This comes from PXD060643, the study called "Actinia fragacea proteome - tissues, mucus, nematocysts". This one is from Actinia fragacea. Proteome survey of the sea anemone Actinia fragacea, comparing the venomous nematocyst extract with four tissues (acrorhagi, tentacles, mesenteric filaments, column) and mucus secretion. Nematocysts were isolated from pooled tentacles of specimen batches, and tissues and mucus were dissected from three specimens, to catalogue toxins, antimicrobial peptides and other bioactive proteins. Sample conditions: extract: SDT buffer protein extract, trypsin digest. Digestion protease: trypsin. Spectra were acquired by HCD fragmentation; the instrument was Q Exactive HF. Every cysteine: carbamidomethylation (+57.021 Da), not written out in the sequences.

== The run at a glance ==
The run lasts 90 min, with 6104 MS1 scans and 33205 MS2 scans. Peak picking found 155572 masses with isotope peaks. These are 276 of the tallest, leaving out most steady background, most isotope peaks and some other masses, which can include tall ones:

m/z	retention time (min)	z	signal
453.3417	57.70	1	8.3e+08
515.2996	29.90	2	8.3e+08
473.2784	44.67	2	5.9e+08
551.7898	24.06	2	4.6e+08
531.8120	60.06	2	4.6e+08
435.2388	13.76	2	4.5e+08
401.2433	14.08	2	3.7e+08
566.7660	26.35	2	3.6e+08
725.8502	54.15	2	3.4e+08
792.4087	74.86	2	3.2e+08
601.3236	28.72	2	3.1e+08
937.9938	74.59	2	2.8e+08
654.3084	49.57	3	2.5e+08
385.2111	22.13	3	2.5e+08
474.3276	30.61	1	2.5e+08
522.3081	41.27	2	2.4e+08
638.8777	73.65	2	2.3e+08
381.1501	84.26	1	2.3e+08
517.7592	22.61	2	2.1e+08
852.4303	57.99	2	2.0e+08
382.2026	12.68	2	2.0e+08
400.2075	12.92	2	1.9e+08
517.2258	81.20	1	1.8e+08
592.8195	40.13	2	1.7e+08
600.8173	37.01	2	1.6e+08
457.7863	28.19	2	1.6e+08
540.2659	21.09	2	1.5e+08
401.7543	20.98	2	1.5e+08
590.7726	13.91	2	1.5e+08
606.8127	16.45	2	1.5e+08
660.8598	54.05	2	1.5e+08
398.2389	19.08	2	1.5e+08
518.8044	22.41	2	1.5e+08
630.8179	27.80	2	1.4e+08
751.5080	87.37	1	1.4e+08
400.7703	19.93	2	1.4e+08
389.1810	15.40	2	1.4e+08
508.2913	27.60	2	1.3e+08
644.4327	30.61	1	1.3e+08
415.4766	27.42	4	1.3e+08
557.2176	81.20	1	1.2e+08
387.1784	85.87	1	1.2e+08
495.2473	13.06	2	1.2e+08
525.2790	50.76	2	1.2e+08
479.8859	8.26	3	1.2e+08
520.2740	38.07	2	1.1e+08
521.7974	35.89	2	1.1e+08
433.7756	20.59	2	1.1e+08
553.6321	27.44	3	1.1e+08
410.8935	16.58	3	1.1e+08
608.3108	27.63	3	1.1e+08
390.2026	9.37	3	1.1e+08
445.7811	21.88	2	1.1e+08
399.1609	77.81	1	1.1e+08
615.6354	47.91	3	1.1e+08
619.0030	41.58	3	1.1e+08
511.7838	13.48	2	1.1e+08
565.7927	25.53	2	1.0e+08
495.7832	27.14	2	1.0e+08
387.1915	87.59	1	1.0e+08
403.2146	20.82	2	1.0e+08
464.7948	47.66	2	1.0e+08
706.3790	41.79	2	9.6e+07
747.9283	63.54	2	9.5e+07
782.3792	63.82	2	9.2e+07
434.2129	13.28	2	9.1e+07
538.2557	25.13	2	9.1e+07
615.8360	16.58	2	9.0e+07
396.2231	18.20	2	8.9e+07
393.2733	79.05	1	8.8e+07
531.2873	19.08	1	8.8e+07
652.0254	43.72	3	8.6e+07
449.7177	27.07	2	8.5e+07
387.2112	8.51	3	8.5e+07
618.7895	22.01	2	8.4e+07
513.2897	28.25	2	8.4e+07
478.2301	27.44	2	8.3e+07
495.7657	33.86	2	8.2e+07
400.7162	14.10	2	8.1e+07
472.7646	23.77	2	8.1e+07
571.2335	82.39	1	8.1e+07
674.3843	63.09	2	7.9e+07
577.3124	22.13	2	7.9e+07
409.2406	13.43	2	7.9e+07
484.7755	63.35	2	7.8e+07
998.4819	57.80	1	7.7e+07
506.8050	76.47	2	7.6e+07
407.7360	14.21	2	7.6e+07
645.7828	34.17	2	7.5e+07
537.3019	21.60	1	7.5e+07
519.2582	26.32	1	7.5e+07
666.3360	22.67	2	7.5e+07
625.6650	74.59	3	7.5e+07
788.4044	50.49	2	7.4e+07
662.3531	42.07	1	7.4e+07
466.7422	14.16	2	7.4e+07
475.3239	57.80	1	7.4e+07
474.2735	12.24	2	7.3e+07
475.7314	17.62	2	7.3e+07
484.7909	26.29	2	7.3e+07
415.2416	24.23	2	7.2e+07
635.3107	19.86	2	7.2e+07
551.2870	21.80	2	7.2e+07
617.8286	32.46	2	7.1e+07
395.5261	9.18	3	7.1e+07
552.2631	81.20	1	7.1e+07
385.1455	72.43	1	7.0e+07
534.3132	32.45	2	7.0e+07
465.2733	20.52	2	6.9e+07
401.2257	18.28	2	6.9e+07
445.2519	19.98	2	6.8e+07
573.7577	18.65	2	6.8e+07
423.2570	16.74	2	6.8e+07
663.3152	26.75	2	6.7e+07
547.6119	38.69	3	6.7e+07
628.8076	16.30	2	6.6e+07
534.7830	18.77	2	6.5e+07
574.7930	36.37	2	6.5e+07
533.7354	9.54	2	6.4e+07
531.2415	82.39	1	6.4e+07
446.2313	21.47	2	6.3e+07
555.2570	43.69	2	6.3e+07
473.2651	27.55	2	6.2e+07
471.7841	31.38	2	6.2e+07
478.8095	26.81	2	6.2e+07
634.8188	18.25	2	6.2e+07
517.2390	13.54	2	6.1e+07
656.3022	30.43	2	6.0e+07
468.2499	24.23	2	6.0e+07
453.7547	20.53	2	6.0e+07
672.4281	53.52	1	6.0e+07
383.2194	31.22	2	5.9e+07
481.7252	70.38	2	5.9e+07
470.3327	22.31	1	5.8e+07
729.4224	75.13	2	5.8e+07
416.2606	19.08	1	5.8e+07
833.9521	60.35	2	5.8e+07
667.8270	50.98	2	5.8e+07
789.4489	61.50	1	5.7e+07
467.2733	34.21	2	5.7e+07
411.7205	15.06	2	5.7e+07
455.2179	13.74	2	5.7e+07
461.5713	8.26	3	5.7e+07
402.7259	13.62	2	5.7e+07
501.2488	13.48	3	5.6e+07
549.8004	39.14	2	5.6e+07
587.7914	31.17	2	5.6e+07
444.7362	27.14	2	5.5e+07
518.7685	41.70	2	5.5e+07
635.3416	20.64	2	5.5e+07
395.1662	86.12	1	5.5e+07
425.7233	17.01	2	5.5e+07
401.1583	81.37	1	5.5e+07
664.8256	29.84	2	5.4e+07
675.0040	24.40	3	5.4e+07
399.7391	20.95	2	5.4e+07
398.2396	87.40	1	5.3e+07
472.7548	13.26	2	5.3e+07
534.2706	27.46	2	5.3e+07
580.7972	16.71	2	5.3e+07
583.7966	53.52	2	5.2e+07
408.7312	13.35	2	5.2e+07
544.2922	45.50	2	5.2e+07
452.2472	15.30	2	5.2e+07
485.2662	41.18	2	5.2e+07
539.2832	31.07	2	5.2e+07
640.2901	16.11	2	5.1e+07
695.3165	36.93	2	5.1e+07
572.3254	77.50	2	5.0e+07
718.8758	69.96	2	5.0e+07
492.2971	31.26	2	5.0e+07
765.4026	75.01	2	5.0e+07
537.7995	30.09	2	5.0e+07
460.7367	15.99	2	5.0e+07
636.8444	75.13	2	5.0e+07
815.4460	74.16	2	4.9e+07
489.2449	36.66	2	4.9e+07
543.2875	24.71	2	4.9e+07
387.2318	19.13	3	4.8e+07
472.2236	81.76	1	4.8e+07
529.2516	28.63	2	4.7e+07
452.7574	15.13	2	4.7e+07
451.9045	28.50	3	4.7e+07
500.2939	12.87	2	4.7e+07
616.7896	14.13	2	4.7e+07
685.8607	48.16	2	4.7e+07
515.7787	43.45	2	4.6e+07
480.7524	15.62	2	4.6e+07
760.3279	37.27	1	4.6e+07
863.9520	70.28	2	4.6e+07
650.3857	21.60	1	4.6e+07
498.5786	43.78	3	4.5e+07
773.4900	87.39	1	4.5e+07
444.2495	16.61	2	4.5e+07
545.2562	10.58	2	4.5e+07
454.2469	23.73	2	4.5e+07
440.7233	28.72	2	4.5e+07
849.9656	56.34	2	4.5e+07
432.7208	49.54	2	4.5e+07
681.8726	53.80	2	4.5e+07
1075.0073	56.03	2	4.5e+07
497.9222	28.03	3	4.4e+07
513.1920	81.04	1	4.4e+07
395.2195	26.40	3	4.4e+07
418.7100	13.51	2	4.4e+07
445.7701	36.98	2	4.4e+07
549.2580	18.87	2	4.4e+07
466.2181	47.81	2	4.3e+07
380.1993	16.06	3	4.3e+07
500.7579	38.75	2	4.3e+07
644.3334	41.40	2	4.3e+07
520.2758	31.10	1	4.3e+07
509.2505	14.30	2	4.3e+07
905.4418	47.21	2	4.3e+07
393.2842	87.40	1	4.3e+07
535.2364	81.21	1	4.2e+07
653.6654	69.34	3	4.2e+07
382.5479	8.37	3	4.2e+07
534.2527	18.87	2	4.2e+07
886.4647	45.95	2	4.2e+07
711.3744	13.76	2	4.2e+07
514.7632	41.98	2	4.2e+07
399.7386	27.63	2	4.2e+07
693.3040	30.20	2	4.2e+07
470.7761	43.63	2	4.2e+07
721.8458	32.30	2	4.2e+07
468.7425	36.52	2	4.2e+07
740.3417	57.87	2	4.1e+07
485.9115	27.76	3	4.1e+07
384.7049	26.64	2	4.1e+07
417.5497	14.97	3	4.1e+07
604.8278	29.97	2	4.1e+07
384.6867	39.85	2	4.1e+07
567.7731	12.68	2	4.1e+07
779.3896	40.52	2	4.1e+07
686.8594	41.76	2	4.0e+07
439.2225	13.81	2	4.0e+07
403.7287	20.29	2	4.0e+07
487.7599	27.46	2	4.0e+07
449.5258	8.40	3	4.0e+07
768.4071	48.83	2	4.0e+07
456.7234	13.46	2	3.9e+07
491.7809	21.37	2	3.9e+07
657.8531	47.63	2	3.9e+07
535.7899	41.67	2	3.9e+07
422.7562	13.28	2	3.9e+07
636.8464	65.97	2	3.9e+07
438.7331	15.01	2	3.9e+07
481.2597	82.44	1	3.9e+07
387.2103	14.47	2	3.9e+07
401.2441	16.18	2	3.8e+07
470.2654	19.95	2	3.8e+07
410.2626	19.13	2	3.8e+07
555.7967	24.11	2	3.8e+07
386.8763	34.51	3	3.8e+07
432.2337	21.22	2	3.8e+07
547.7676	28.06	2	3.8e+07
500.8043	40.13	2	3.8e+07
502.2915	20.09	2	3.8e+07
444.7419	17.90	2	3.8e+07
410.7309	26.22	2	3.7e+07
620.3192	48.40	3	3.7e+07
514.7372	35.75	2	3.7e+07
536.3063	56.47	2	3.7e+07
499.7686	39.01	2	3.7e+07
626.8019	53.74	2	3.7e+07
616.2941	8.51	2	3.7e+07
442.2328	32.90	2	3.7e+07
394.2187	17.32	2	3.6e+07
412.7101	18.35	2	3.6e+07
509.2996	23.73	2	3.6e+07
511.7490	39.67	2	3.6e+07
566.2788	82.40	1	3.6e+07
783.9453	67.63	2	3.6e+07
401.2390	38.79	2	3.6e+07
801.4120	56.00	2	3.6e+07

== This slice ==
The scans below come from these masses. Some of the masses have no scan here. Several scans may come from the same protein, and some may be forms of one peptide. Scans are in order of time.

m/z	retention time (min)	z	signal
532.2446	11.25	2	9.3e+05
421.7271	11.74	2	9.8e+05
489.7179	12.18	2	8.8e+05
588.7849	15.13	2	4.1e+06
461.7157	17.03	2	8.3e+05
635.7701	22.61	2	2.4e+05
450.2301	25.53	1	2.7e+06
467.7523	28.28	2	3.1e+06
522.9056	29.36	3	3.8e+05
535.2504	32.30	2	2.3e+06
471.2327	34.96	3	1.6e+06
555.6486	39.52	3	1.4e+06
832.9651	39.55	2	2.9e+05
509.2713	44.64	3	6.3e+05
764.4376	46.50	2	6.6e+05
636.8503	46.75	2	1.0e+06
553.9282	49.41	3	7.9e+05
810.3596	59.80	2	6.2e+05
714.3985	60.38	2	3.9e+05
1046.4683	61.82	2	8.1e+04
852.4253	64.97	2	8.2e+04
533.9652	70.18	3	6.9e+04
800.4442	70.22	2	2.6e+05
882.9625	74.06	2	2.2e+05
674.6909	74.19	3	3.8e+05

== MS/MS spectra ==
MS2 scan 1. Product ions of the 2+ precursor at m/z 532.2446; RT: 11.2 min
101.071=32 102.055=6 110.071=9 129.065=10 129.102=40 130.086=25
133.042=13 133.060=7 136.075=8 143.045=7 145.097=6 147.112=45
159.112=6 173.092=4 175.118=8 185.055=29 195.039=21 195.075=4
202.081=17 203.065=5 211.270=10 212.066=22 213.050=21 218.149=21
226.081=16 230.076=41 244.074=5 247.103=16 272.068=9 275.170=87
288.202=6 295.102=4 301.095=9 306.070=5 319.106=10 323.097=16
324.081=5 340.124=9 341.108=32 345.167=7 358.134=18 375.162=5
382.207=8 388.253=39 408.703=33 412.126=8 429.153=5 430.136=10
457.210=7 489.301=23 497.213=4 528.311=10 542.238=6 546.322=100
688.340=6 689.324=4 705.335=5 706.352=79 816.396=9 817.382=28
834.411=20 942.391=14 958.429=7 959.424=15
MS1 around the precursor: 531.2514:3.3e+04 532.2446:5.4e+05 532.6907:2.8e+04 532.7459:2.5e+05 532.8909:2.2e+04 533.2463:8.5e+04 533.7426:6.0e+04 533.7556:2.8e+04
Labelled peaks: y1 +K at 147.112; y2 +A at 218.149; y3 +G at 275.170; y4 +L at 388.253; y5 +T at 489.301; y6 +G at 546.322; y7 +C at 706.352; y8 +Q at 834.411; b2 +DN at 230.076; b3 +Q at 358.134; y1-H2O at 129.102; y1-NH3 at 130.086; y6-H2O at 528.311; y7-H2O at 688.340; y7-NH3 at 689.324; y7-NH3^2+ at 345.167; y8-H2O at 816.396; y8-NH3 at 817.382; y8-H2O^2+ at 408.703; b2-H2O at 212.066; b2-NH3 at 213.050; b3-H2O at 340.124; b3-NH3 at 341.108; a2 at 202.081; int. GA at 129.065; int. CGT-H2O at 301.095; int. CGT at 319.106; imm(Q) at 101.071; imm(C(cam)) at 133.042
Candidate: DNQCGTLGAK
Match probability: 0.99
Source protein: Tropomodulin-1-like (LOC116299878, A0A6P8IEN3, Actinia tenebrosa)

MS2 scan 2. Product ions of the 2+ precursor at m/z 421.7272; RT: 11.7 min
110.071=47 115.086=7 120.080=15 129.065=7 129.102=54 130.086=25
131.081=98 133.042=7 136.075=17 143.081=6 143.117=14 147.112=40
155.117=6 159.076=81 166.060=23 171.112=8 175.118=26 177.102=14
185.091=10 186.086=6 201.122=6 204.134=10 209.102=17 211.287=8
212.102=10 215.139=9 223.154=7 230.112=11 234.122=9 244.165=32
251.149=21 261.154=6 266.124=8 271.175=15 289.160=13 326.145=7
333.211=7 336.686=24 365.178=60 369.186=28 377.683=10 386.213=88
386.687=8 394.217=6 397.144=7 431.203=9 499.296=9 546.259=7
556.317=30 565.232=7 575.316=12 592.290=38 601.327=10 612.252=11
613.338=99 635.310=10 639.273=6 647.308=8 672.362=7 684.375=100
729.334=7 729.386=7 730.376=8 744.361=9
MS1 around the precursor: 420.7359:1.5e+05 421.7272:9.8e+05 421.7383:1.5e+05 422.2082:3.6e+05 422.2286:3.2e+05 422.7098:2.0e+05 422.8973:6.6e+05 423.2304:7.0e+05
Labelled peaks: y1 +R at 175.118; y2 +N at 289.160; y3 +P at 386.213; y4 +I at 499.296; y5 +G at 556.317; y6 +G at 613.338; y7 +A at 684.375; b2 +SA at 159.076; b3 +A at 230.112; y3-NH3 at 369.186; b3-H2O at 212.102; b5-H2O at 326.145; a2 at 131.081; int. AA-CO at 115.086; int. AG at 129.065; int. AA at 143.081; int. GI-CO at 143.117; int. GI at 171.112; int. AGG at 186.086
Candidate: SAAGGIPNR
Match probability: 0.99
Source protein: Myrosinase 1-like (LOC116295731, A0A6P8HSX7, Actinia tenebrosa)

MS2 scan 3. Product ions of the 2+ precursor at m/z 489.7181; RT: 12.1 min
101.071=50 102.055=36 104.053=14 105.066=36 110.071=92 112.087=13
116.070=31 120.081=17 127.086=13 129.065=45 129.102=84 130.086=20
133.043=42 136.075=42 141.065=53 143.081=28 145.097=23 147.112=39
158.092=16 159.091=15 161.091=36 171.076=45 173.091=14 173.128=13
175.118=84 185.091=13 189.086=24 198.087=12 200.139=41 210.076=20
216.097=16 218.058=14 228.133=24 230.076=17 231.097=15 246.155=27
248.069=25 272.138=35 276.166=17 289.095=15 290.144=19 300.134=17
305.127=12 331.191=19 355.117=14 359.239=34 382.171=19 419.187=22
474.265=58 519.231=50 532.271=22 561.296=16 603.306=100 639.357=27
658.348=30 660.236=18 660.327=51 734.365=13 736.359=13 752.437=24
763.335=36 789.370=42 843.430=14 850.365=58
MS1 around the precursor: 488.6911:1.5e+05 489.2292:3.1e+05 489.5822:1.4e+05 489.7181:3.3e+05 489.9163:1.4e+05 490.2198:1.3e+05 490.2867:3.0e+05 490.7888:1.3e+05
Labelled peaks: y1 +R at 175.118; y2 +A at 246.155; y3 +I at 359.239; y4 +D at 474.265; y5 +E at 603.306; y6 +C at 763.335; y6^2+ at 382.171; y7 +S at 850.365; b2 +GA at 129.065; b3 +S at 216.097; y1-NH3 at 158.092; b3-H2O at 198.087; a2 at 101.071; imm(E) at 102.055; imm(R-NH3) at 112.087; imm(C(cam)) at 133.043
Candidate: GASCEDIAR
Match probability: 0.99
Source protein: Dihydrolipoyl dehydrogenase (LOC116287806, A0A6P8H1U8, Actinia tenebrosa)

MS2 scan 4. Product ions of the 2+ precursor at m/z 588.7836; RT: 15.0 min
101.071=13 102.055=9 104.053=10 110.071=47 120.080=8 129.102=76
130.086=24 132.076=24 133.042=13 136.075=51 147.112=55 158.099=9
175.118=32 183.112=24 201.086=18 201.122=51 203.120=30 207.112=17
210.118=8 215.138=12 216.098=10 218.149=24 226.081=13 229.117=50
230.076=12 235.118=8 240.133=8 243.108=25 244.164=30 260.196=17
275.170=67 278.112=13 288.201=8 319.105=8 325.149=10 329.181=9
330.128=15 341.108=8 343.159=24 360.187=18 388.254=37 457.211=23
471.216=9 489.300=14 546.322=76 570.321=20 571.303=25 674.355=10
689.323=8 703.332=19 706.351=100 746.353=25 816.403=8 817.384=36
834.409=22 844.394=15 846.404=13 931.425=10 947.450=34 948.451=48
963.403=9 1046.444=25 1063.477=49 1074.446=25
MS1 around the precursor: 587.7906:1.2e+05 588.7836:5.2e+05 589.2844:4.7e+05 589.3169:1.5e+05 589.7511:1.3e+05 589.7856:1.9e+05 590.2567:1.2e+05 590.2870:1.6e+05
Against scan 1, the neutral mass is about 113.08 Da heavier. The peaks in common include that scan's y1, y2, y3, y4, y5, y6, y7 and y8. Moved by the same mass: that scan's b2 to 343.159 (b3 here), b3 to 471.216 (b4 here).
Labelled peaks: y1 +K at 147.112; y2 +A at 218.149; y3 +G at 275.170; y4 +L at 388.254; y5 +T at 489.300; y6 +G at 546.322; y7 +C at 706.351; y8 +Q at 834.409; y9 +N at 948.451; y10 +D at 1063.477; b2 +LD at 229.117; b3 +N at 343.159; b4 +Q at 471.216; y1-H2O at 129.102; y1-NH3 at 130.086; y7-NH3 at 689.323; y8-H2O at 816.403; y8-NH3 at 817.384; y9-NH3 at 931.425; y10-NH3 at 1046.444; b3-H2O at 325.149; a2 at 201.122; int. TL at 215.138; int. DN at 230.076; int. NQ at 243.108; int. CGT at 319.105; int. GTLG at 329.181; imm(Q) at 101.071; imm(C(cam)) at 133.042
Candidate: LDNQCGTLGAK
Match probability: 0.99
Source protein: Tropomodulin-1-like (LOC116299878, A0A6P8IEN3, Actinia tenebrosa)

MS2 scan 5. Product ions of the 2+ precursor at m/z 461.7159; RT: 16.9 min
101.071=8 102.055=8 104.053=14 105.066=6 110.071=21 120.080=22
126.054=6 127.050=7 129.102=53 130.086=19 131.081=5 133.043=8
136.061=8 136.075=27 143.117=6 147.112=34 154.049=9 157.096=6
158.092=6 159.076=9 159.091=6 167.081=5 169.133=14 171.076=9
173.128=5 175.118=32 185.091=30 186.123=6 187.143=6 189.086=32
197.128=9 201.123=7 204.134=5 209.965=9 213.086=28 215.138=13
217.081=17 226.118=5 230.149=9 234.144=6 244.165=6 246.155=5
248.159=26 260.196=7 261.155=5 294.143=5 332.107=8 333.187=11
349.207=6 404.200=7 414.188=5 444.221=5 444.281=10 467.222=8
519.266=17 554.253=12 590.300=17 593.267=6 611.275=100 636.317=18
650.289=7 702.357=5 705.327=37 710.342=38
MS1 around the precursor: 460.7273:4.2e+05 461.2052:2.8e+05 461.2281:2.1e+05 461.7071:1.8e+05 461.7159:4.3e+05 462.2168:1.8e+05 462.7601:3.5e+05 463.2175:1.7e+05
Labelled peaks: y1 +R at 175.118; y3 +YE at 467.222; y4 +S at 554.253; y5 +G at 611.275; y6 +V at 710.342; y7^2+ +P at 404.200; b2 +DP at 213.086; y1-NH3 at 158.092; y5-H2O at 593.267; b3-H2O at 294.143; a2 at 185.091; imm(E) at 102.055; imm(Y) at 136.075
Candidate: DPVGSYER
Match probability: 0.99
Source protein: Proteasome subunit beta (LOC116289169, A0A6P8H9Q8, Actinia tenebrosa)

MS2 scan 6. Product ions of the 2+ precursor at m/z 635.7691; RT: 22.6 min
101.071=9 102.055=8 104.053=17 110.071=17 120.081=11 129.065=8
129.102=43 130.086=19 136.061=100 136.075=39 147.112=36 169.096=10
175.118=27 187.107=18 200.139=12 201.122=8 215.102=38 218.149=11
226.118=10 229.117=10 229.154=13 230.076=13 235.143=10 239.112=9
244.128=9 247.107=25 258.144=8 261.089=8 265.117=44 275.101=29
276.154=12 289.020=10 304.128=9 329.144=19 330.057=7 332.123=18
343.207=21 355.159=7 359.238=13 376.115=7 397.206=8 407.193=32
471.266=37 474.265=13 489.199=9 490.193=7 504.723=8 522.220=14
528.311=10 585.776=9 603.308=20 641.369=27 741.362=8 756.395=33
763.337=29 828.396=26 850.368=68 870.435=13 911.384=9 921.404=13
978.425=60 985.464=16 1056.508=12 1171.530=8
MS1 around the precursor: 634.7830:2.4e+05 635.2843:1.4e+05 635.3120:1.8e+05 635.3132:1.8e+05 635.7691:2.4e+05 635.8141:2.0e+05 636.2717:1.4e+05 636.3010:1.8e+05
Compared with scan 3, the neutral mass is about 292.10 Da heavier. Shared peaks include scan 3's y1, y3, y4, y5, y6 and y7.
Labelled peaks: y1 +R at 175.118; y3 +IA at 359.238; y4 +D at 474.265; y5 +E at 603.308; y6 +C at 763.337; y7 +S at 850.368; y8 +A at 921.404; y9 +G at 978.425; b2-H2O at 275.101; b3-H2O at 332.123; b5-H2O at 490.193; a1 at 102.055; a2 at 265.117; imm(Y) at 136.075
Candidate: EYGASCEDIAR
Match probability: 0.99
Source protein: Dihydrolipoyl dehydrogenase (LOC116287806, A0A6P8H1U8, Actinia tenebrosa)

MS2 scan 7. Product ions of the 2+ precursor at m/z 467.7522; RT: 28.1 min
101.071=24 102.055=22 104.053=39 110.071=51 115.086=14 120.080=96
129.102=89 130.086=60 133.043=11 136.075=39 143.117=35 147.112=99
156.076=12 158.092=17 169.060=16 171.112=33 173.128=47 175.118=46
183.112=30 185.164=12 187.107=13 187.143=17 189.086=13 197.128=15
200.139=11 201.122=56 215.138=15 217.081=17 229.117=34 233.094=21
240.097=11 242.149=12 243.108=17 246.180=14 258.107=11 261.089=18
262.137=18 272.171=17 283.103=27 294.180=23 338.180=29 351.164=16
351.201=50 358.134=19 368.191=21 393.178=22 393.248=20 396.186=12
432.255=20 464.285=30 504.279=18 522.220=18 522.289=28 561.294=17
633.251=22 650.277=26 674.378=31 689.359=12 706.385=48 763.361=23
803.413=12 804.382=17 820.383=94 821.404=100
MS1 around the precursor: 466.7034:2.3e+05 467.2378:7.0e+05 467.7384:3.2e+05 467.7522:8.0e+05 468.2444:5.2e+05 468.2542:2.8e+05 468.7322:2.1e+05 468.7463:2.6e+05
Labelled peaks: y1 +K at 147.112; y2 +F at 294.180; y3 +G at 351.201; y4 +I at 464.285; y6 +NQ at 706.385; y7 +D at 821.404; b2 +LD at 229.117; y1-H2O at 129.102; y1-NH3 at 130.086; y6-NH3 at 689.359; y7-NH3 at 804.382; a2 at 201.122; int. DNQ at 358.134; imm(Q) at 101.071; imm(F) at 120.080
Candidate: LDNQIGFK
Match probability: 0.99
Source protein: Proteasome subunit beta (LOC116289169, A0A6P8H9Q8, Actinia tenebrosa)

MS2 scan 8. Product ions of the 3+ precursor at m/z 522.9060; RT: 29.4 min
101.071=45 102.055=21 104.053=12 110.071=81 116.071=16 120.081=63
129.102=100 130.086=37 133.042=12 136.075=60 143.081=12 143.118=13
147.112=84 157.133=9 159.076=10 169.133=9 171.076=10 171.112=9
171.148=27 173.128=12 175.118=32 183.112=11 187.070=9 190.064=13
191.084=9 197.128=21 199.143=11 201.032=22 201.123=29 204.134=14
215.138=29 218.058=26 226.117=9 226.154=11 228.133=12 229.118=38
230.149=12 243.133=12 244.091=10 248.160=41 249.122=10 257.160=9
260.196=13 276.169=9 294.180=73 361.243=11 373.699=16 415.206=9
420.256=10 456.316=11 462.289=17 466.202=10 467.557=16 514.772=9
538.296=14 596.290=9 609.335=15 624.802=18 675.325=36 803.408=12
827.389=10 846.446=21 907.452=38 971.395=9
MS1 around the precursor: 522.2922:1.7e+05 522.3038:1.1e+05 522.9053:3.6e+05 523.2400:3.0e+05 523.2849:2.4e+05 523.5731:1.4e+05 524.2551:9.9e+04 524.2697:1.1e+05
Labelled peaks: y1 +K at 147.112; y2 +T at 248.160; y3 +L at 361.243; y4 +T at 462.289; y8 at 907.452; y10^2+ +FH at 596.290; y11^2+ +G at 624.802; y12^2+ +T at 675.325; b2 +GC at 218.058; y1-H2O at 129.102; y1-NH3 at 130.086; y2-H2O at 230.149; y2-NH3^2+ at 116.071; a2 at 190.064; imm(H) at 110.071; imm(F) at 120.081; imm(C(cam)) at 133.042
Candidate: GCTGFHGDCLTLTK
Match probability: 0.99
Source protein: Proteasome subunit beta (LOC116289169, A0A6P8H9Q8, Actinia tenebrosa)

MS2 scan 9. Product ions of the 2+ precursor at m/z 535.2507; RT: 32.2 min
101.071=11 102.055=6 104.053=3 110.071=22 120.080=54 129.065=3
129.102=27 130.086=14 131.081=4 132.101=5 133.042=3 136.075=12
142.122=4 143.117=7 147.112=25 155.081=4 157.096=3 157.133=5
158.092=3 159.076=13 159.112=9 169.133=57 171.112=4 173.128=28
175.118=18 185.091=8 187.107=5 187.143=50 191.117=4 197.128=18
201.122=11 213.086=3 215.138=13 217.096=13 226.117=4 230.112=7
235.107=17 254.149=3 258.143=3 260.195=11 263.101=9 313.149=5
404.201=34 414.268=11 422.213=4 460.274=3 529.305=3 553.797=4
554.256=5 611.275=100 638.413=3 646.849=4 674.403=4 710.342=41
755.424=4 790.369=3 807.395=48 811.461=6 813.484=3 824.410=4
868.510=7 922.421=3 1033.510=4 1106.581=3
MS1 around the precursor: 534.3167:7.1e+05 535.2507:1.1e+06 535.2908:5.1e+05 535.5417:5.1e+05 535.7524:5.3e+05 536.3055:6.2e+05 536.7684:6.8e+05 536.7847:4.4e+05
Against scan 5, this peptide measures about 147.07 Da heavier. Shared peaks include that scan's y1, y4, y5, y6 and y7^2+.
Labelled peaks: y1 +R at 175.118; y4 +SYE at 554.256; y5 +G at 611.275; y6 +V at 710.342; y7 +P at 807.395; y7^2+ at 404.201; y8 +D at 922.421; b2 +FD at 263.101; y1-NH3 at 158.092; y7-NH3 at 790.369; a2 at 235.107; int. VG-CO at 129.102; int. VG at 157.096; int. PV-CO at 169.133; int. DP-CO at 185.091; int. PV at 197.128; int. DP at 213.086; int. PVG at 254.149; imm(E) at 102.055; imm(F) at 120.080; imm(Y) at 136.075
Candidate: FDPVGSYER
Match probability: 0.99
Source protein: Proteasome subunit beta (LOC116289169, A0A6P8H9Q8, Actinia tenebrosa)

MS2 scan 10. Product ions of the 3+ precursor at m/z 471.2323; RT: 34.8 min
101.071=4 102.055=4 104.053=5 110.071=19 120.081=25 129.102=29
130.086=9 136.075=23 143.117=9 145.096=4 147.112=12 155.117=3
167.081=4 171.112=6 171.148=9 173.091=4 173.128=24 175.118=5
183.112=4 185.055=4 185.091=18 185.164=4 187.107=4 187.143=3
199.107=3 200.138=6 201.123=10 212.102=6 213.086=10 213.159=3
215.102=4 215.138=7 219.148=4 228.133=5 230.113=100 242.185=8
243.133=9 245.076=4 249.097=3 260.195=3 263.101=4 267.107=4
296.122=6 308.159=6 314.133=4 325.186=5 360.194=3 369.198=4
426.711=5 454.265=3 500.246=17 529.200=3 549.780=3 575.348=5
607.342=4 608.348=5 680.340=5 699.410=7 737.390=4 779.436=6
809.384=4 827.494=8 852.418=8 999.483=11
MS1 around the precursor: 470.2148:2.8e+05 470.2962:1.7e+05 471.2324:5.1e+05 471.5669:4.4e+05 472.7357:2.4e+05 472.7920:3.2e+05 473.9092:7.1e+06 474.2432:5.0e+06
Labelled peaks: y1 +K at 147.112; y2 +L at 260.195; y5 +HPN at 608.348; y6 +E at 737.390; y6^2+ at 369.198; y7 +D at 852.418; y7^2+ at 426.711; y8 +F at 999.483; y8^2+ at 500.246; y9^2+ +V at 549.780; b2 +DP at 213.086; b3 +T at 314.133; y1-H2O at 129.102; y1-NH3 at 130.086; y2-H2O at 242.185; y4-NH3 at 454.265; y6-H2O^2+ at 360.194; b3-H2O at 296.122; a2 at 185.091; int. PNL at 325.186; int. FDEH at 529.200; imm(E) at 102.055; imm(H) at 110.071; imm(F) at 120.081
Candidate: DPTVFDEHPNLK
Match probability: 0.99
Source protein: glutathione transferase (LOC116306842, A0A6P8IZ88, Actinia tenebrosa)

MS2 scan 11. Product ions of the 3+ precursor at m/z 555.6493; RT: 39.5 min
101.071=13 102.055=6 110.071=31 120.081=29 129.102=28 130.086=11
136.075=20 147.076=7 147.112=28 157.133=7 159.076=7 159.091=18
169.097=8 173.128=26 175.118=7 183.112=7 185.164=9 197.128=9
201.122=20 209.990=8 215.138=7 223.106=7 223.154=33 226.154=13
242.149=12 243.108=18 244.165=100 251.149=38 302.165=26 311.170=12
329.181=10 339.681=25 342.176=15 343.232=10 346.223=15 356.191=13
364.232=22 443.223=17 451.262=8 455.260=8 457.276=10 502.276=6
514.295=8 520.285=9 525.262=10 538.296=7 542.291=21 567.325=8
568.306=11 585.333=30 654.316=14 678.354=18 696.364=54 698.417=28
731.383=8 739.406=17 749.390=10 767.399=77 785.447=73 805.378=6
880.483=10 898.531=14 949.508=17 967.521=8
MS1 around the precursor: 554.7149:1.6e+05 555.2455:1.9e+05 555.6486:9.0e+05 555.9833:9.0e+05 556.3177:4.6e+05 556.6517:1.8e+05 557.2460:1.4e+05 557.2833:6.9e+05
Labelled peaks: y1 +K at 147.112; y2 +P at 244.165; y3 +V at 343.232; y4 +N at 457.276; y5 +Q at 585.333; y6 +L at 698.417; y7 +S at 785.447; y8 +L at 898.531; b2 +HI at 251.149; b3 +I at 364.232; b4 +S at 451.262; b5 +S at 538.296; b7 +TG at 696.364; b8 +A at 767.399; b9 +L at 880.483; b10 +S at 967.521; y1-H2O at 129.102; y1-NH3 at 130.086; y2-H2O at 226.154; y5-NH3 at 568.306; b3-H2O at 346.223; b5-H2O at 520.285; b6-H2O^2+ at 311.170; b7-H2O at 678.354; b7-H2O^2+ at 339.681; b8-H2O at 749.390; b10-H2O at 949.508; a2 at 223.154; a8 at 739.406; int. TG at 159.076; int. IS-CO at 173.128; int. IS-H2O at 183.112; int. VP at 197.128; int. IS at 201.122; int. LQ at 242.149; int. QN at 243.108; int. SLQ at 329.181; int. QNV at 342.176; int. LQN at 356.191; int. SLQN at 443.223; int. LQNV at 455.260; imm(Q) at 101.071; imm(H) at 110.071
Candidate: HIISSTGALSLQNVPK
Match probability: 0.99
Source protein: Dihydrolipoyl dehydrogenase (LOC116287806, A0A6P8H1U8, Actinia tenebrosa)

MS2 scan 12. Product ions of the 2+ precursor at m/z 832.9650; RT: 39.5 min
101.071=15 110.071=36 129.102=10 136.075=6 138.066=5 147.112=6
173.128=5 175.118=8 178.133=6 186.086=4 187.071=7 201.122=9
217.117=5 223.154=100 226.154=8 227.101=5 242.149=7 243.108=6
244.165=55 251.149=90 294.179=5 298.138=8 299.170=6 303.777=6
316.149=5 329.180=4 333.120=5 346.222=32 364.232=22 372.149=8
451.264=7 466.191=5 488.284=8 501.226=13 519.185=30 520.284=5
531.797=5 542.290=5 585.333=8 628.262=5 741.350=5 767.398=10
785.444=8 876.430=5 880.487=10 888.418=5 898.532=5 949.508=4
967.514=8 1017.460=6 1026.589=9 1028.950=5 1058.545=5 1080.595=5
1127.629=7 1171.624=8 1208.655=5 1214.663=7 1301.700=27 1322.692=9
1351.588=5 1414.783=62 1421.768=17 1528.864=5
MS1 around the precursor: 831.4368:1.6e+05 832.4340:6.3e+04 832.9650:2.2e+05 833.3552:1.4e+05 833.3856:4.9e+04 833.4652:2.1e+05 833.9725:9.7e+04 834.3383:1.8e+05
The same neutral mass as scan 11, in a different charge state and at about the same time. The peaks in common include that scan's b8, b9, b10, y1, y2, y5, y7 and y8.
Labelled peaks: y1 +K at 147.112; y2 +P at 244.165; y5 +QNV at 585.333; y7 +SL at 785.444; y8 +L at 898.532; y10 +GA at 1026.589; y11 +T at 1127.629; y12 +S at 1214.663; y13 +S at 1301.700; y14 +I at 1414.783; b2 +HI at 251.149; b3 +I at 364.232; b4 +S at 451.264; b8 at 767.398; b9 +L at 880.487; b10 +S at 967.514; b11 +L at 1080.595; b12 +Q at 1208.655; b13 +N at 1322.692; b14 +V at 1421.768; y1-H2O at 129.102; y2-H2O at 226.154; b3-H2O at 346.222; b5-H2O at 520.284; b10-H2O at 949.508; b11-H2O^2+ at 531.797; a2 at 223.154; int. IS-CO at 173.128; int. IS at 201.122; int. LQ at 242.149; int. QN at 243.108; int. SLQ at 329.180; imm(Q) at 101.071; imm(H) at 110.071
Candidate: HIISSTGALSLQNVPK
Match probability: 0.99
Source protein: Dihydrolipoyl dehydrogenase (LOC116287806, A0A6P8H1U8, Actinia tenebrosa)

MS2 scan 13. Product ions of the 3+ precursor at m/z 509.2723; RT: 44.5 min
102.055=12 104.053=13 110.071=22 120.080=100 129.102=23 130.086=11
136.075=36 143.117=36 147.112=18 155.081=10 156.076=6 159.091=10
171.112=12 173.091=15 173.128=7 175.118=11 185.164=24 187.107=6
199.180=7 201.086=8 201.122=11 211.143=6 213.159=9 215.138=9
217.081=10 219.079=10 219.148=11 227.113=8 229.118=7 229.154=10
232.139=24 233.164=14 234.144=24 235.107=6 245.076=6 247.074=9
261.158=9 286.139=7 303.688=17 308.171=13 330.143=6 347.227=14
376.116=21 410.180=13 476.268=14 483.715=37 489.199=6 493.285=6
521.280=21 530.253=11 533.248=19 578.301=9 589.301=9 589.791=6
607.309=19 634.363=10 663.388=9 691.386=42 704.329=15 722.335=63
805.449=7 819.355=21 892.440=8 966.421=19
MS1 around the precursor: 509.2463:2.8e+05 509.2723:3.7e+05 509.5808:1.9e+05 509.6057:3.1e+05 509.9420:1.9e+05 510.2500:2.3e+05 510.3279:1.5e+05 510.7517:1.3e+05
Labelled peaks: y1 +K at 147.112; y2 +S at 234.144; y3 +I at 347.227; y4 +E at 476.268; y5 +M at 607.309; y6 +D at 722.335; y8 +GI at 892.440; b2 +LG at 171.112; b3 +H at 308.171; b6 +VGG at 521.280; b7 +I at 634.363; b8 +G at 691.386; y1-H2O at 129.102; y1-NH3 at 130.086; y5-H2O at 589.301; y6-H2O at 704.329; a2 at 143.117; a6 at 493.285; a8 at 663.388; int. GID at 286.139; int. DME at 376.116; int. IDME at 489.199; imm(E) at 102.055; imm(M) at 104.053; imm(H) at 110.071
Candidate: LGHVGGIGIDMEISK
Match probability: 0.99
Source protein: Dihydrolipoyl dehydrogenase (LOC116287806, A0A6P8H1U8, Actinia tenebrosa)

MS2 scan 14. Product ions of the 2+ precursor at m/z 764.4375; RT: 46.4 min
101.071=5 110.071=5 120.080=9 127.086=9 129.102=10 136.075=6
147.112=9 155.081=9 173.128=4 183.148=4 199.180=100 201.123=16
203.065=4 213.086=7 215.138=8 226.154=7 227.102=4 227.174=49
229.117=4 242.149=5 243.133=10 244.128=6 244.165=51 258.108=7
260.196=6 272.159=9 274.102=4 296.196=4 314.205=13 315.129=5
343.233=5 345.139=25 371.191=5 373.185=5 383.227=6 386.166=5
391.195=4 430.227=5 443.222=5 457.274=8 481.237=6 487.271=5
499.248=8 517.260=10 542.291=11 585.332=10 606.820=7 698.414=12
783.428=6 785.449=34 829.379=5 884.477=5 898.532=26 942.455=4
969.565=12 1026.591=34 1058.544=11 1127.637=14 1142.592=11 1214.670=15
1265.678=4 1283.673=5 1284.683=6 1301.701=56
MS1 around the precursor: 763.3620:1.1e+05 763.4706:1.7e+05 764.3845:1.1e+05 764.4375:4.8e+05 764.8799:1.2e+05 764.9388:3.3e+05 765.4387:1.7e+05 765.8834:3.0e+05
Against scan 12, this peptide measures about 137.06 Da lighter. Recurring here: scan 12's y2, y5, y7, y8, y10, y11, y12 and y13. Moved by the same mass: that scan's b3 to 227.174 (b2 here), b4 to 314.205 (b3 here).
Labelled peaks: y1 +K at 147.112; y2 +P at 244.165; y3 +V at 343.233; y4 +N at 457.274; y5 +Q at 585.332; y6 +L at 698.414; y7 +S at 785.449; y8 +L at 898.532; y9 +A at 969.565; y10 +G at 1026.591; y11 +T at 1127.637; y12 +S at 1214.670; y13 +S at 1301.701; b2 +II at 227.174; b3 +S at 314.205; y1-H2O at 129.102; y2-H2O at 226.154; y13-NH3 at 1284.683; b3-H2O at 296.196; b4-H2O at 383.227; a2 at 199.180; int. IS-CO at 173.128; int. IS at 201.123; int. LQ at 242.149; int. ALS at 272.159; int. SLQN at 443.222; imm(Q) at 101.071
Candidate: IISSTGALSLQNVPK
Match probability: 0.99
Source protein: Dihydrolipoyl dehydrogenase (LOC116287806, A0A6P8H1U8, Actinia tenebrosa)

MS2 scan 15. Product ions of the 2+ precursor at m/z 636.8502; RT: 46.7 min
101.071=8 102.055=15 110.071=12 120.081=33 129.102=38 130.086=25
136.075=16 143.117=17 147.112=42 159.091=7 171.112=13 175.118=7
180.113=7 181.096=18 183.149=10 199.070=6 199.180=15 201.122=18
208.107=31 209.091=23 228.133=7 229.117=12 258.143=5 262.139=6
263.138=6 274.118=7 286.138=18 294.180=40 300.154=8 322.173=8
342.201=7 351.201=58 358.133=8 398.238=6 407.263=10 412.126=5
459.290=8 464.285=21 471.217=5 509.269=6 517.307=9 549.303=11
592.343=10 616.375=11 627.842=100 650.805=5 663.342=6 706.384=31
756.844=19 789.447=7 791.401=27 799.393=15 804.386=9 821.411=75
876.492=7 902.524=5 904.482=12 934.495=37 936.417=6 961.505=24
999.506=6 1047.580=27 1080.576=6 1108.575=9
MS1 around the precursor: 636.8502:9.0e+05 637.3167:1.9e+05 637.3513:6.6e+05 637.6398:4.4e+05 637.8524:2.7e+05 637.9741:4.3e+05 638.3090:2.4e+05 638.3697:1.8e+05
Against scan 7, the neutral mass is about 338.20 Da heavier. Shared peaks include scan 7's y1, y2, y3, y4, y6 and y7.
Labelled peaks: y1 +K at 147.112; y2 +F at 294.180; y3 +G at 351.201; y4 +I at 464.285; y5 +Q at 592.343; y6 +N at 706.384; y7 +D at 821.411; y8 +L at 934.495; y9 +L at 1047.580; y1-H2O at 129.102; y1-NH3 at 130.086; y7-NH3 at 804.386; b2-H2O at 208.107; b2-NH3 at 209.091; b3-NH3 at 322.173; b5-H2O at 549.303; b6-H2O at 663.342; b7-H2O at 791.401; b8-H2O at 904.482; b9-H2O at 961.505; b10-H2O at 1108.575; a1 at 101.071; prec-H2O^2+ at 627.842; int. IG-CO at 143.117; int. IG at 171.112; int. LD-CO at 201.122; int. LD at 229.117; int. LLD at 342.201; int. DNQ at 358.133; int. LDNQ at 471.217; imm(F) at 120.081
Candidate: QPLLDNQIGFK
Match probability: 0.99
Source protein: Proteasome subunit beta (LOC116289169, A0A6P8H9Q8, Actinia tenebrosa)

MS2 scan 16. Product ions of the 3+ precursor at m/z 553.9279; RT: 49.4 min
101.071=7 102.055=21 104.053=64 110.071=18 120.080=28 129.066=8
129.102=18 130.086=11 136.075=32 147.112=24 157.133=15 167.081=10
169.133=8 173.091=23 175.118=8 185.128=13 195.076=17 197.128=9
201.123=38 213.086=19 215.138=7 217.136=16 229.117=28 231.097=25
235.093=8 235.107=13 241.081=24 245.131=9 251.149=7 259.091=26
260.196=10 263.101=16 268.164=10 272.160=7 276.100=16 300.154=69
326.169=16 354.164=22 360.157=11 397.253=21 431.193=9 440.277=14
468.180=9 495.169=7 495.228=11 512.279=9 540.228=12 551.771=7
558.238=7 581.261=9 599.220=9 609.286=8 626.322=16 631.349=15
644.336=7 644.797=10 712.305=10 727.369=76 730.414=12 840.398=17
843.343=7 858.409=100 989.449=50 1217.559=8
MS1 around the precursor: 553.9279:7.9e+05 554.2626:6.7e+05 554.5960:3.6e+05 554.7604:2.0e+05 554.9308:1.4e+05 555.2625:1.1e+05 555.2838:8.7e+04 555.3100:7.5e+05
Labelled peaks: y1 +K at 147.112; y2 +L at 260.196; y3 +H at 397.253; y4 +D at 512.279; y5 +N at 626.322; y6 +T at 727.369; y7 +M at 858.409; y8 +M at 989.449; y8^2+ at 495.228; y9^2+ +L at 551.771; y10 +D at 1217.559; y10^2+ at 609.286; y11^2+ +A at 644.797; b2 +EE at 259.091; b5 +IAD at 558.238; y1-H2O at 129.102; y1-NH3 at 130.086; y7-H2O at 840.398; b2-H2O at 241.081; b3-H2O at 354.164; b5-H2O at 540.228; a1 at 102.055; a2 at 231.097; int. IA-CO at 157.133; int. IA at 185.128; int. DL-CO at 201.123; int. LM-CO at 217.136; int. DL at 229.117; int. LM at 245.131; int. HL at 251.149; int. IAD at 300.154; int. DLM at 360.157; int. ADLM at 431.193; int. TNDH at 468.180; imm(M) at 104.053; imm(H) at 110.071
Candidate: EEIADLMMTNDHLK
Match probability: 0.99
Source protein: Tropomodulin-1-like (LOC116299878, A0A6P8IEN3, Actinia tenebrosa)

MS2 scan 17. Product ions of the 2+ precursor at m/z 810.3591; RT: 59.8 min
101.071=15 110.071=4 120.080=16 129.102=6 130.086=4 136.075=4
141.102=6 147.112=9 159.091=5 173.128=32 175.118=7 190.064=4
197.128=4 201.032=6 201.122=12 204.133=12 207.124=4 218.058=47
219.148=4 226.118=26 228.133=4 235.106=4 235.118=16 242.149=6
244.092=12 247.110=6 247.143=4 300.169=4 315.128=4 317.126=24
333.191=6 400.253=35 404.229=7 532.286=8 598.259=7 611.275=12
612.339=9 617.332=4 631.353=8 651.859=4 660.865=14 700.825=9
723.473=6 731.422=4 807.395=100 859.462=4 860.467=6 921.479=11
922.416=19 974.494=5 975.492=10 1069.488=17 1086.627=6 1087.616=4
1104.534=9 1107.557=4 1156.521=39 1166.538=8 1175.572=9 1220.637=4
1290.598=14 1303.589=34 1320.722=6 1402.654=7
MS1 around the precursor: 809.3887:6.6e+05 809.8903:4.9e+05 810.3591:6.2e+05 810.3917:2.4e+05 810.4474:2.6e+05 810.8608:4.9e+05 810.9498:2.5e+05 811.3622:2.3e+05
Relative to scan 9, this peptide measures about 550.22 Da heavier. Shared peaks include that scan's y1, y5, y7 and y8.
Labelled peaks: y1 +R at 175.118; y5 at 611.275; y7 +PV at 807.395; y8 +D at 922.416; y9 +F at 1069.488; y10 +S at 1156.521; y11 +F at 1303.589; y12 +V at 1402.654; b2 +GC at 218.058; b3 +V at 317.126; a2 at 190.064; int. PV at 197.128; int. VF-CO at 219.148; int. FS at 235.106; int. VF at 247.143; imm(F) at 120.080; imm(Y) at 136.075
Candidate: GCVFSFDPVGSYER
Match probability: 0.99
Source protein: Proteasome subunit beta (LOC116289169, A0A6P8H9Q8, Actinia tenebrosa)
Apparently also in the isolation window: SIQDAEDEVVQAWK (2+), giving y1 at 147.112; b2 at 201.122; y2 at 333.191; y3 at 404.229; y4 at 532.286; y5 at 631.353; y7 at 859.462; y8 at 974.494

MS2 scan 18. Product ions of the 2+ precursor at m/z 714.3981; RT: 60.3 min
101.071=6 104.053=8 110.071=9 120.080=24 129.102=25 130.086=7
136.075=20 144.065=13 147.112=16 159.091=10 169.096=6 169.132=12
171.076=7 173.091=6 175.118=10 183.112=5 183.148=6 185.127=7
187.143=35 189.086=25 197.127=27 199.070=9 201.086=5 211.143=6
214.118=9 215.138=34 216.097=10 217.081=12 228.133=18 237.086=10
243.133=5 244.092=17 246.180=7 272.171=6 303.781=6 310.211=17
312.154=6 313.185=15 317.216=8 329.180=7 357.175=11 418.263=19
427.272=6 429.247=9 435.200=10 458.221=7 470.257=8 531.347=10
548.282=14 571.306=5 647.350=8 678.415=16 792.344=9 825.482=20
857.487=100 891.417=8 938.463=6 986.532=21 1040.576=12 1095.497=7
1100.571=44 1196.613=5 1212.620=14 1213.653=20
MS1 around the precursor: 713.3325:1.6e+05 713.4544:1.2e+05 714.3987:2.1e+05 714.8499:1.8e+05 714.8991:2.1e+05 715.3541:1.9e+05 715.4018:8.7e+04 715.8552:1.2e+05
Labelled peaks: y1 +R at 175.118; y3 +ME at 435.200; y4 +I at 548.282; y5 +V at 647.350; y7 +PL at 857.487; y7^2+ at 429.247; y8 +E at 986.532; y9 +N at 1100.571; y10 +I at 1213.653; b2 +IT at 215.138; b5 +INE at 571.306; b2-H2O at 197.127; b3-H2O at 310.211; a2 at 187.143; int. PL-CO at 183.148; int. PL at 211.143; int. NE-CO at 216.097; int. IN at 228.133; int. NE at 244.092; int. TIN at 329.180; int. INE at 357.175; int. TINE at 458.221; imm(M) at 104.053
Candidate: ITINEPLVIMER
Match probability: 0.99
Source protein: Myrosinase 1-like (LOC116295731, A0A6P8HSX7, Actinia tenebrosa)

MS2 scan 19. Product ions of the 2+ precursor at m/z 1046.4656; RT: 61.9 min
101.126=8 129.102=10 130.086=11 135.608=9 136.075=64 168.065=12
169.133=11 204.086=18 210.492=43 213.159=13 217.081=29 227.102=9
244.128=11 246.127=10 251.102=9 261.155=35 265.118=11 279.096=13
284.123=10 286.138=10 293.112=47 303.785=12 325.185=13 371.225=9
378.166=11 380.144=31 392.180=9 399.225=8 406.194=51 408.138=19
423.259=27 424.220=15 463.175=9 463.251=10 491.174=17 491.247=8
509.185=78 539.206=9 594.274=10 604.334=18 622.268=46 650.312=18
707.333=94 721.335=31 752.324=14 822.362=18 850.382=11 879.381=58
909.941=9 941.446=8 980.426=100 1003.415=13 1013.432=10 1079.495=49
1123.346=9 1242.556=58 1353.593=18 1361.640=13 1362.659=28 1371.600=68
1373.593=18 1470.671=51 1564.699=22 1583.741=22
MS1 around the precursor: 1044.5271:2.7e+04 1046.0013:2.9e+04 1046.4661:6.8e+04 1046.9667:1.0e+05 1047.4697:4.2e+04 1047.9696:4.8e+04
Labelled peaks: -
Candidate: unassigned

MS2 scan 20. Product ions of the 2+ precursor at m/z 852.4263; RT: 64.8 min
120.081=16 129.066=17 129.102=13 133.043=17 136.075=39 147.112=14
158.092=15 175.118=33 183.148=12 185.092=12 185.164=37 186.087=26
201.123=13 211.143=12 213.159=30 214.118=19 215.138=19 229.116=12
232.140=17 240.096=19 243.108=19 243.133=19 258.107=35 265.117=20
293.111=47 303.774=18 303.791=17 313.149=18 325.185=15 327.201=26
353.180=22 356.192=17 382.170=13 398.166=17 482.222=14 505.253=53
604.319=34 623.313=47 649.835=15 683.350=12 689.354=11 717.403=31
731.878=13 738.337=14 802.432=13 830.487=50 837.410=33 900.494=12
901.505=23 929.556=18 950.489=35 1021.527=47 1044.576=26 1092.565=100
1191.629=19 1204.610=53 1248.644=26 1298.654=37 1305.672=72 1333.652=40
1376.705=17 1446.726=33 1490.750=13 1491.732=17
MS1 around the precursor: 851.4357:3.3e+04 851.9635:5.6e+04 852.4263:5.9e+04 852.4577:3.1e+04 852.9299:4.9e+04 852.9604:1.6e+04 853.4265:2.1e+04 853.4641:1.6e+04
Labelled peaks: y1 +R at 175.118; y2 +G at 232.140; y4 +CI at 505.253; y5 +V at 604.319; y6 +L at 717.403; y7 +L at 830.487; y8 +V at 929.556; y9 +D at 1044.576; y10 +C at 1204.610; y11 +E at 1333.652; y12 +L at 1446.726; b2 +EQ at 258.107; y1-NH3 at 158.092; b2-H2O at 240.096; b3-H2O at 353.180; b4-H2O at 482.222; imm(C(cam)) at 133.043
Candidate: EQLECDVLLVCIGR
Match probability: 0.99
Source protein: Dihydrolipoyl dehydrogenase (LOC116287806, A0A6P8H1U8, Actinia tenebrosa)

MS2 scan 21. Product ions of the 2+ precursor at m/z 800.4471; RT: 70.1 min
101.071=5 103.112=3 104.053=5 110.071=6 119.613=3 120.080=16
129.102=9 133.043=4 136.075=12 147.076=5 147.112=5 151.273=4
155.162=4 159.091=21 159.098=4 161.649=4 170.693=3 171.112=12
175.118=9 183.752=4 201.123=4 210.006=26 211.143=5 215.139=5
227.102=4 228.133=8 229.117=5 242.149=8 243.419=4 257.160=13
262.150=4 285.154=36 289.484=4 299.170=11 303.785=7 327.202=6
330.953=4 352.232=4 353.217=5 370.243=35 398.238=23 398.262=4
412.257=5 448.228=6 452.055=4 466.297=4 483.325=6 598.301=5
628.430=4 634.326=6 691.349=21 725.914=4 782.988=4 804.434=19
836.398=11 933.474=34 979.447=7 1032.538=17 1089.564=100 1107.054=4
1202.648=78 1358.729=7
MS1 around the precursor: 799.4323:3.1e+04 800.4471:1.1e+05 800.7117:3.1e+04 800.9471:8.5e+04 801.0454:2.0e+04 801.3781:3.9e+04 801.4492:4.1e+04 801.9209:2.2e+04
Labelled peaks: y1 +R at 175.118; y2 +S at 262.150; y3 +W at 448.228; y5 +SV at 634.326; y6 +G at 691.349; y7 +L at 804.434; y8 +E at 933.474; y9 +V at 1032.538; y10 +G at 1089.564; y11 +I at 1202.648; y13 +GV at 1358.729; b2 +IG at 171.112; b3 +A at 242.149; b4 +G at 299.170; b5 +V at 398.238; a5 at 370.243; int. VE-CO at 201.123; int. AGV at 228.133; int. VE at 229.117; int. GAGV at 285.154; int. GVIG at 327.202; imm(W) at 159.091
Candidate: IGAGVIGVELGSVWSR
Match probability: 0.99
Source protein: Dihydrolipoyl dehydrogenase (LOC116287806, A0A6P8H1U8, Actinia tenebrosa)

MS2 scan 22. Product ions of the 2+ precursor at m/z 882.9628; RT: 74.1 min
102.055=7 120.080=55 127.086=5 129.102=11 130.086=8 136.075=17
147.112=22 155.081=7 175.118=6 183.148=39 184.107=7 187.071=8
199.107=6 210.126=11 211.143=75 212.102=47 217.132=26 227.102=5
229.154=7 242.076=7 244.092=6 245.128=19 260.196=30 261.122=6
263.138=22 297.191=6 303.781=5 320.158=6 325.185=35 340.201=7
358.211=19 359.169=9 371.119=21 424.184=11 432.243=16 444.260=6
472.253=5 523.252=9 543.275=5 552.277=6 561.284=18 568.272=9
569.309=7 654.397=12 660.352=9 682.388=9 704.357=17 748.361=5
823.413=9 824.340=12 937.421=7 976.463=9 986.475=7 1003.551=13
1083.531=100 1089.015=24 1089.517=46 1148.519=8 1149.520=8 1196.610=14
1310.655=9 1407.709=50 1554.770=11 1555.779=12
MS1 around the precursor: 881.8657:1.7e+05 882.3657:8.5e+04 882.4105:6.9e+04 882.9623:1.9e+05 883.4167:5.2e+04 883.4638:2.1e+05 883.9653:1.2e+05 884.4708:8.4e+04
Labelled peaks: y1 +K at 147.112; y2 +L at 260.196; y4 +GD at 432.243; y5 +E at 561.284; y6 +V at 660.352; y7 +Y at 823.413; y8 +Y at 986.475; y9 +P at 1083.531; y10 +L at 1196.610; y11 +N at 1310.655; y12 +P at 1407.709; y12^2+ at 704.357; y13 +F at 1554.770; b2 +LP at 211.143; b3 +F at 358.211; b5 +PN at 569.309; b6 +L at 682.388; y1-H2O at 129.102; y1-NH3 at 130.086; y5-H2O at 543.275; b3-H2O at 340.201; b5-NH3 at 552.277; a2 at 183.148; a6 at 654.397; int. PN-CO at 184.107; int. EG at 187.071; int. PN at 212.102; int. PF-CO at 217.132; int. PF at 245.128; int. PY at 261.122; int. YV at 263.138; int. PNL at 325.185; int. FPN at 359.169; int. PYY at 424.184; int. FPNL at 472.253; int. PYYV at 523.252; int. PNLPYY at 748.361; imm(E) at 102.055; imm(F) at 120.080; imm(Y) at 136.075; y13 isotope at 1555.779
Candidate: LPFPNLPYYVEGDLK
Match probability: 0.99
Source protein: glutathione transferase (LOC116306842, A0A6P8IZ88, Actinia tenebrosa)

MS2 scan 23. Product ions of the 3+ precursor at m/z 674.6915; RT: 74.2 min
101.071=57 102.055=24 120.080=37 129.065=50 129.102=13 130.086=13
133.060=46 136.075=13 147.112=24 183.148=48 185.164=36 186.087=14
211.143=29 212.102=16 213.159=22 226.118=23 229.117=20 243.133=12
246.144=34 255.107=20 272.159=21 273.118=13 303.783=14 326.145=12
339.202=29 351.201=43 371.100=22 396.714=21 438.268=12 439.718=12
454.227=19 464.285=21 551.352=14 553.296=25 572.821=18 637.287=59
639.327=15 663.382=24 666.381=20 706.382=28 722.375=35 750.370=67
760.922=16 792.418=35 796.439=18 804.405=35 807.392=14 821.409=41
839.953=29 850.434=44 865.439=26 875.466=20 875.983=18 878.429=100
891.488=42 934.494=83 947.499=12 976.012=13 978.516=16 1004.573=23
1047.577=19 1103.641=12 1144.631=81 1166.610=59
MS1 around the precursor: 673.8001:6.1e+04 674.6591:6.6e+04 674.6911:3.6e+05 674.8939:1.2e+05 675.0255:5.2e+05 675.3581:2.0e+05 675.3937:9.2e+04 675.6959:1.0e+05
Labelled peaks: -
Candidate: no peptide assigned

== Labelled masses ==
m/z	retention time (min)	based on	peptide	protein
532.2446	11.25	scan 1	DNQCGTLGAK	Tropomodulin-1-like (A0A6P8IEN3)
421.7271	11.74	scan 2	SAAGGIPNR	Myrosinase 1-like (A0A6P8HSX7)
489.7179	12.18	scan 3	GASCEDIAR	Dihydrolipoyl dehydrogenase (A0A6P8H1U8)
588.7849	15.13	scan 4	LDNQCGTLGAK	Tropomodulin-1-like (A0A6P8IEN3)
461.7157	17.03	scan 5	DPVGSYER	Proteasome subunit beta (A0A6P8H9Q8)
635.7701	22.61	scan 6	EYGASCEDIAR	Dihydrolipoyl dehydrogenase (A0A6P8H1U8)
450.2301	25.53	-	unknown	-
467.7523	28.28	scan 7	LDNQIGFK	Proteasome subunit beta (A0A6P8H9Q8)
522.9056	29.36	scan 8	GCTGFHGDCLTLTK	Proteasome subunit beta (A0A6P8H9Q8)
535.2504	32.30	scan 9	FDPVGSYER	Proteasome subunit beta (A0A6P8H9Q8)
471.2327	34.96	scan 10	DPTVFDEHPNLK	glutathione transferase (A0A6P8IZ88)
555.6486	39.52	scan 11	HIISSTGALSLQNVPK	Dihydrolipoyl dehydrogenase (A0A6P8H1U8)
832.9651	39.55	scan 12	HIISSTGALSLQNVPK	Dihydrolipoyl dehydrogenase (A0A6P8H1U8)
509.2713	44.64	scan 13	LGHVGGIGIDMEISK	Dihydrolipoyl dehydrogenase (A0A6P8H1U8)
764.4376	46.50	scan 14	IISSTGALSLQNVPK	Dihydrolipoyl dehydrogenase (A0A6P8H1U8)
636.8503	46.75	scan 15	QPLLDNQIGFK	Proteasome subunit beta (A0A6P8H9Q8)
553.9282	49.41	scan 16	EEIADLMMTNDHLK	Tropomodulin-1-like (A0A6P8IEN3)
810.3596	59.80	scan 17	GCVFSFDPVGSYER	Proteasome subunit beta (A0A6P8H9Q8)
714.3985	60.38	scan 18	ITINEPLVIMER	Myrosinase 1-like (A0A6P8HSX7)
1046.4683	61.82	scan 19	unknown	-
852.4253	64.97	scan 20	EQLECDVLLVCIGR	Dihydrolipoyl dehydrogenase (A0A6P8H1U8)
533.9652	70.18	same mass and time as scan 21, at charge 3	IGAGVIGVELGSVWSR	Dihydrolipoyl dehydrogenase (A0A6P8H1U8)
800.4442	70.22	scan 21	IGAGVIGVELGSVWSR	Dihydrolipoyl dehydrogenase (A0A6P8H1U8)
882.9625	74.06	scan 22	LPFPNLPYYVEGDLK	glutathione transferase (A0A6P8IZ88)
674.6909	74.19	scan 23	unknown	-

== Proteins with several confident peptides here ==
- Scans 1, 4 and 16: 3 peptides of Tropomodulin-1-like (LOC116299878, A0A6P8IEN3, Actinia tenebrosa). These scans cover residues 221-234 and 294-304 of its 389 residues.
- Scans 2 and 18: 2 peptides of Myrosinase 1-like (LOC116295731, A0A6P8HSX7, Actinia tenebrosa). These scans cover residues 184-195 and 299-307 of its 529 residues.
- Scans 3, 6, 11, 12, 13, 14, 20 and 21: 7 peptides of Dihydrolipoyl dehydrogenase (LOC116287806, A0A6P8H1U8, Actinia tenebrosa). These scans cover residues 201-216, 221-236, 247-261, 304-317 and 474-484 of its 511 residues.
- Scans 5, 7, 8, 9, 15 and 17: 6 peptides of Proteasome subunit beta (LOC116289169, A0A6P8H9Q8, Actinia tenebrosa). These scans cover residues 69-82, 135-148 and 162-172 of its 228 residues.
- Scans 10 and 22: 2 peptides of glutathione transferase (LOC116306842, A0A6P8IZ88, Actinia tenebrosa). These scans cover residues 56-70 and 173-184 of its 227 residues.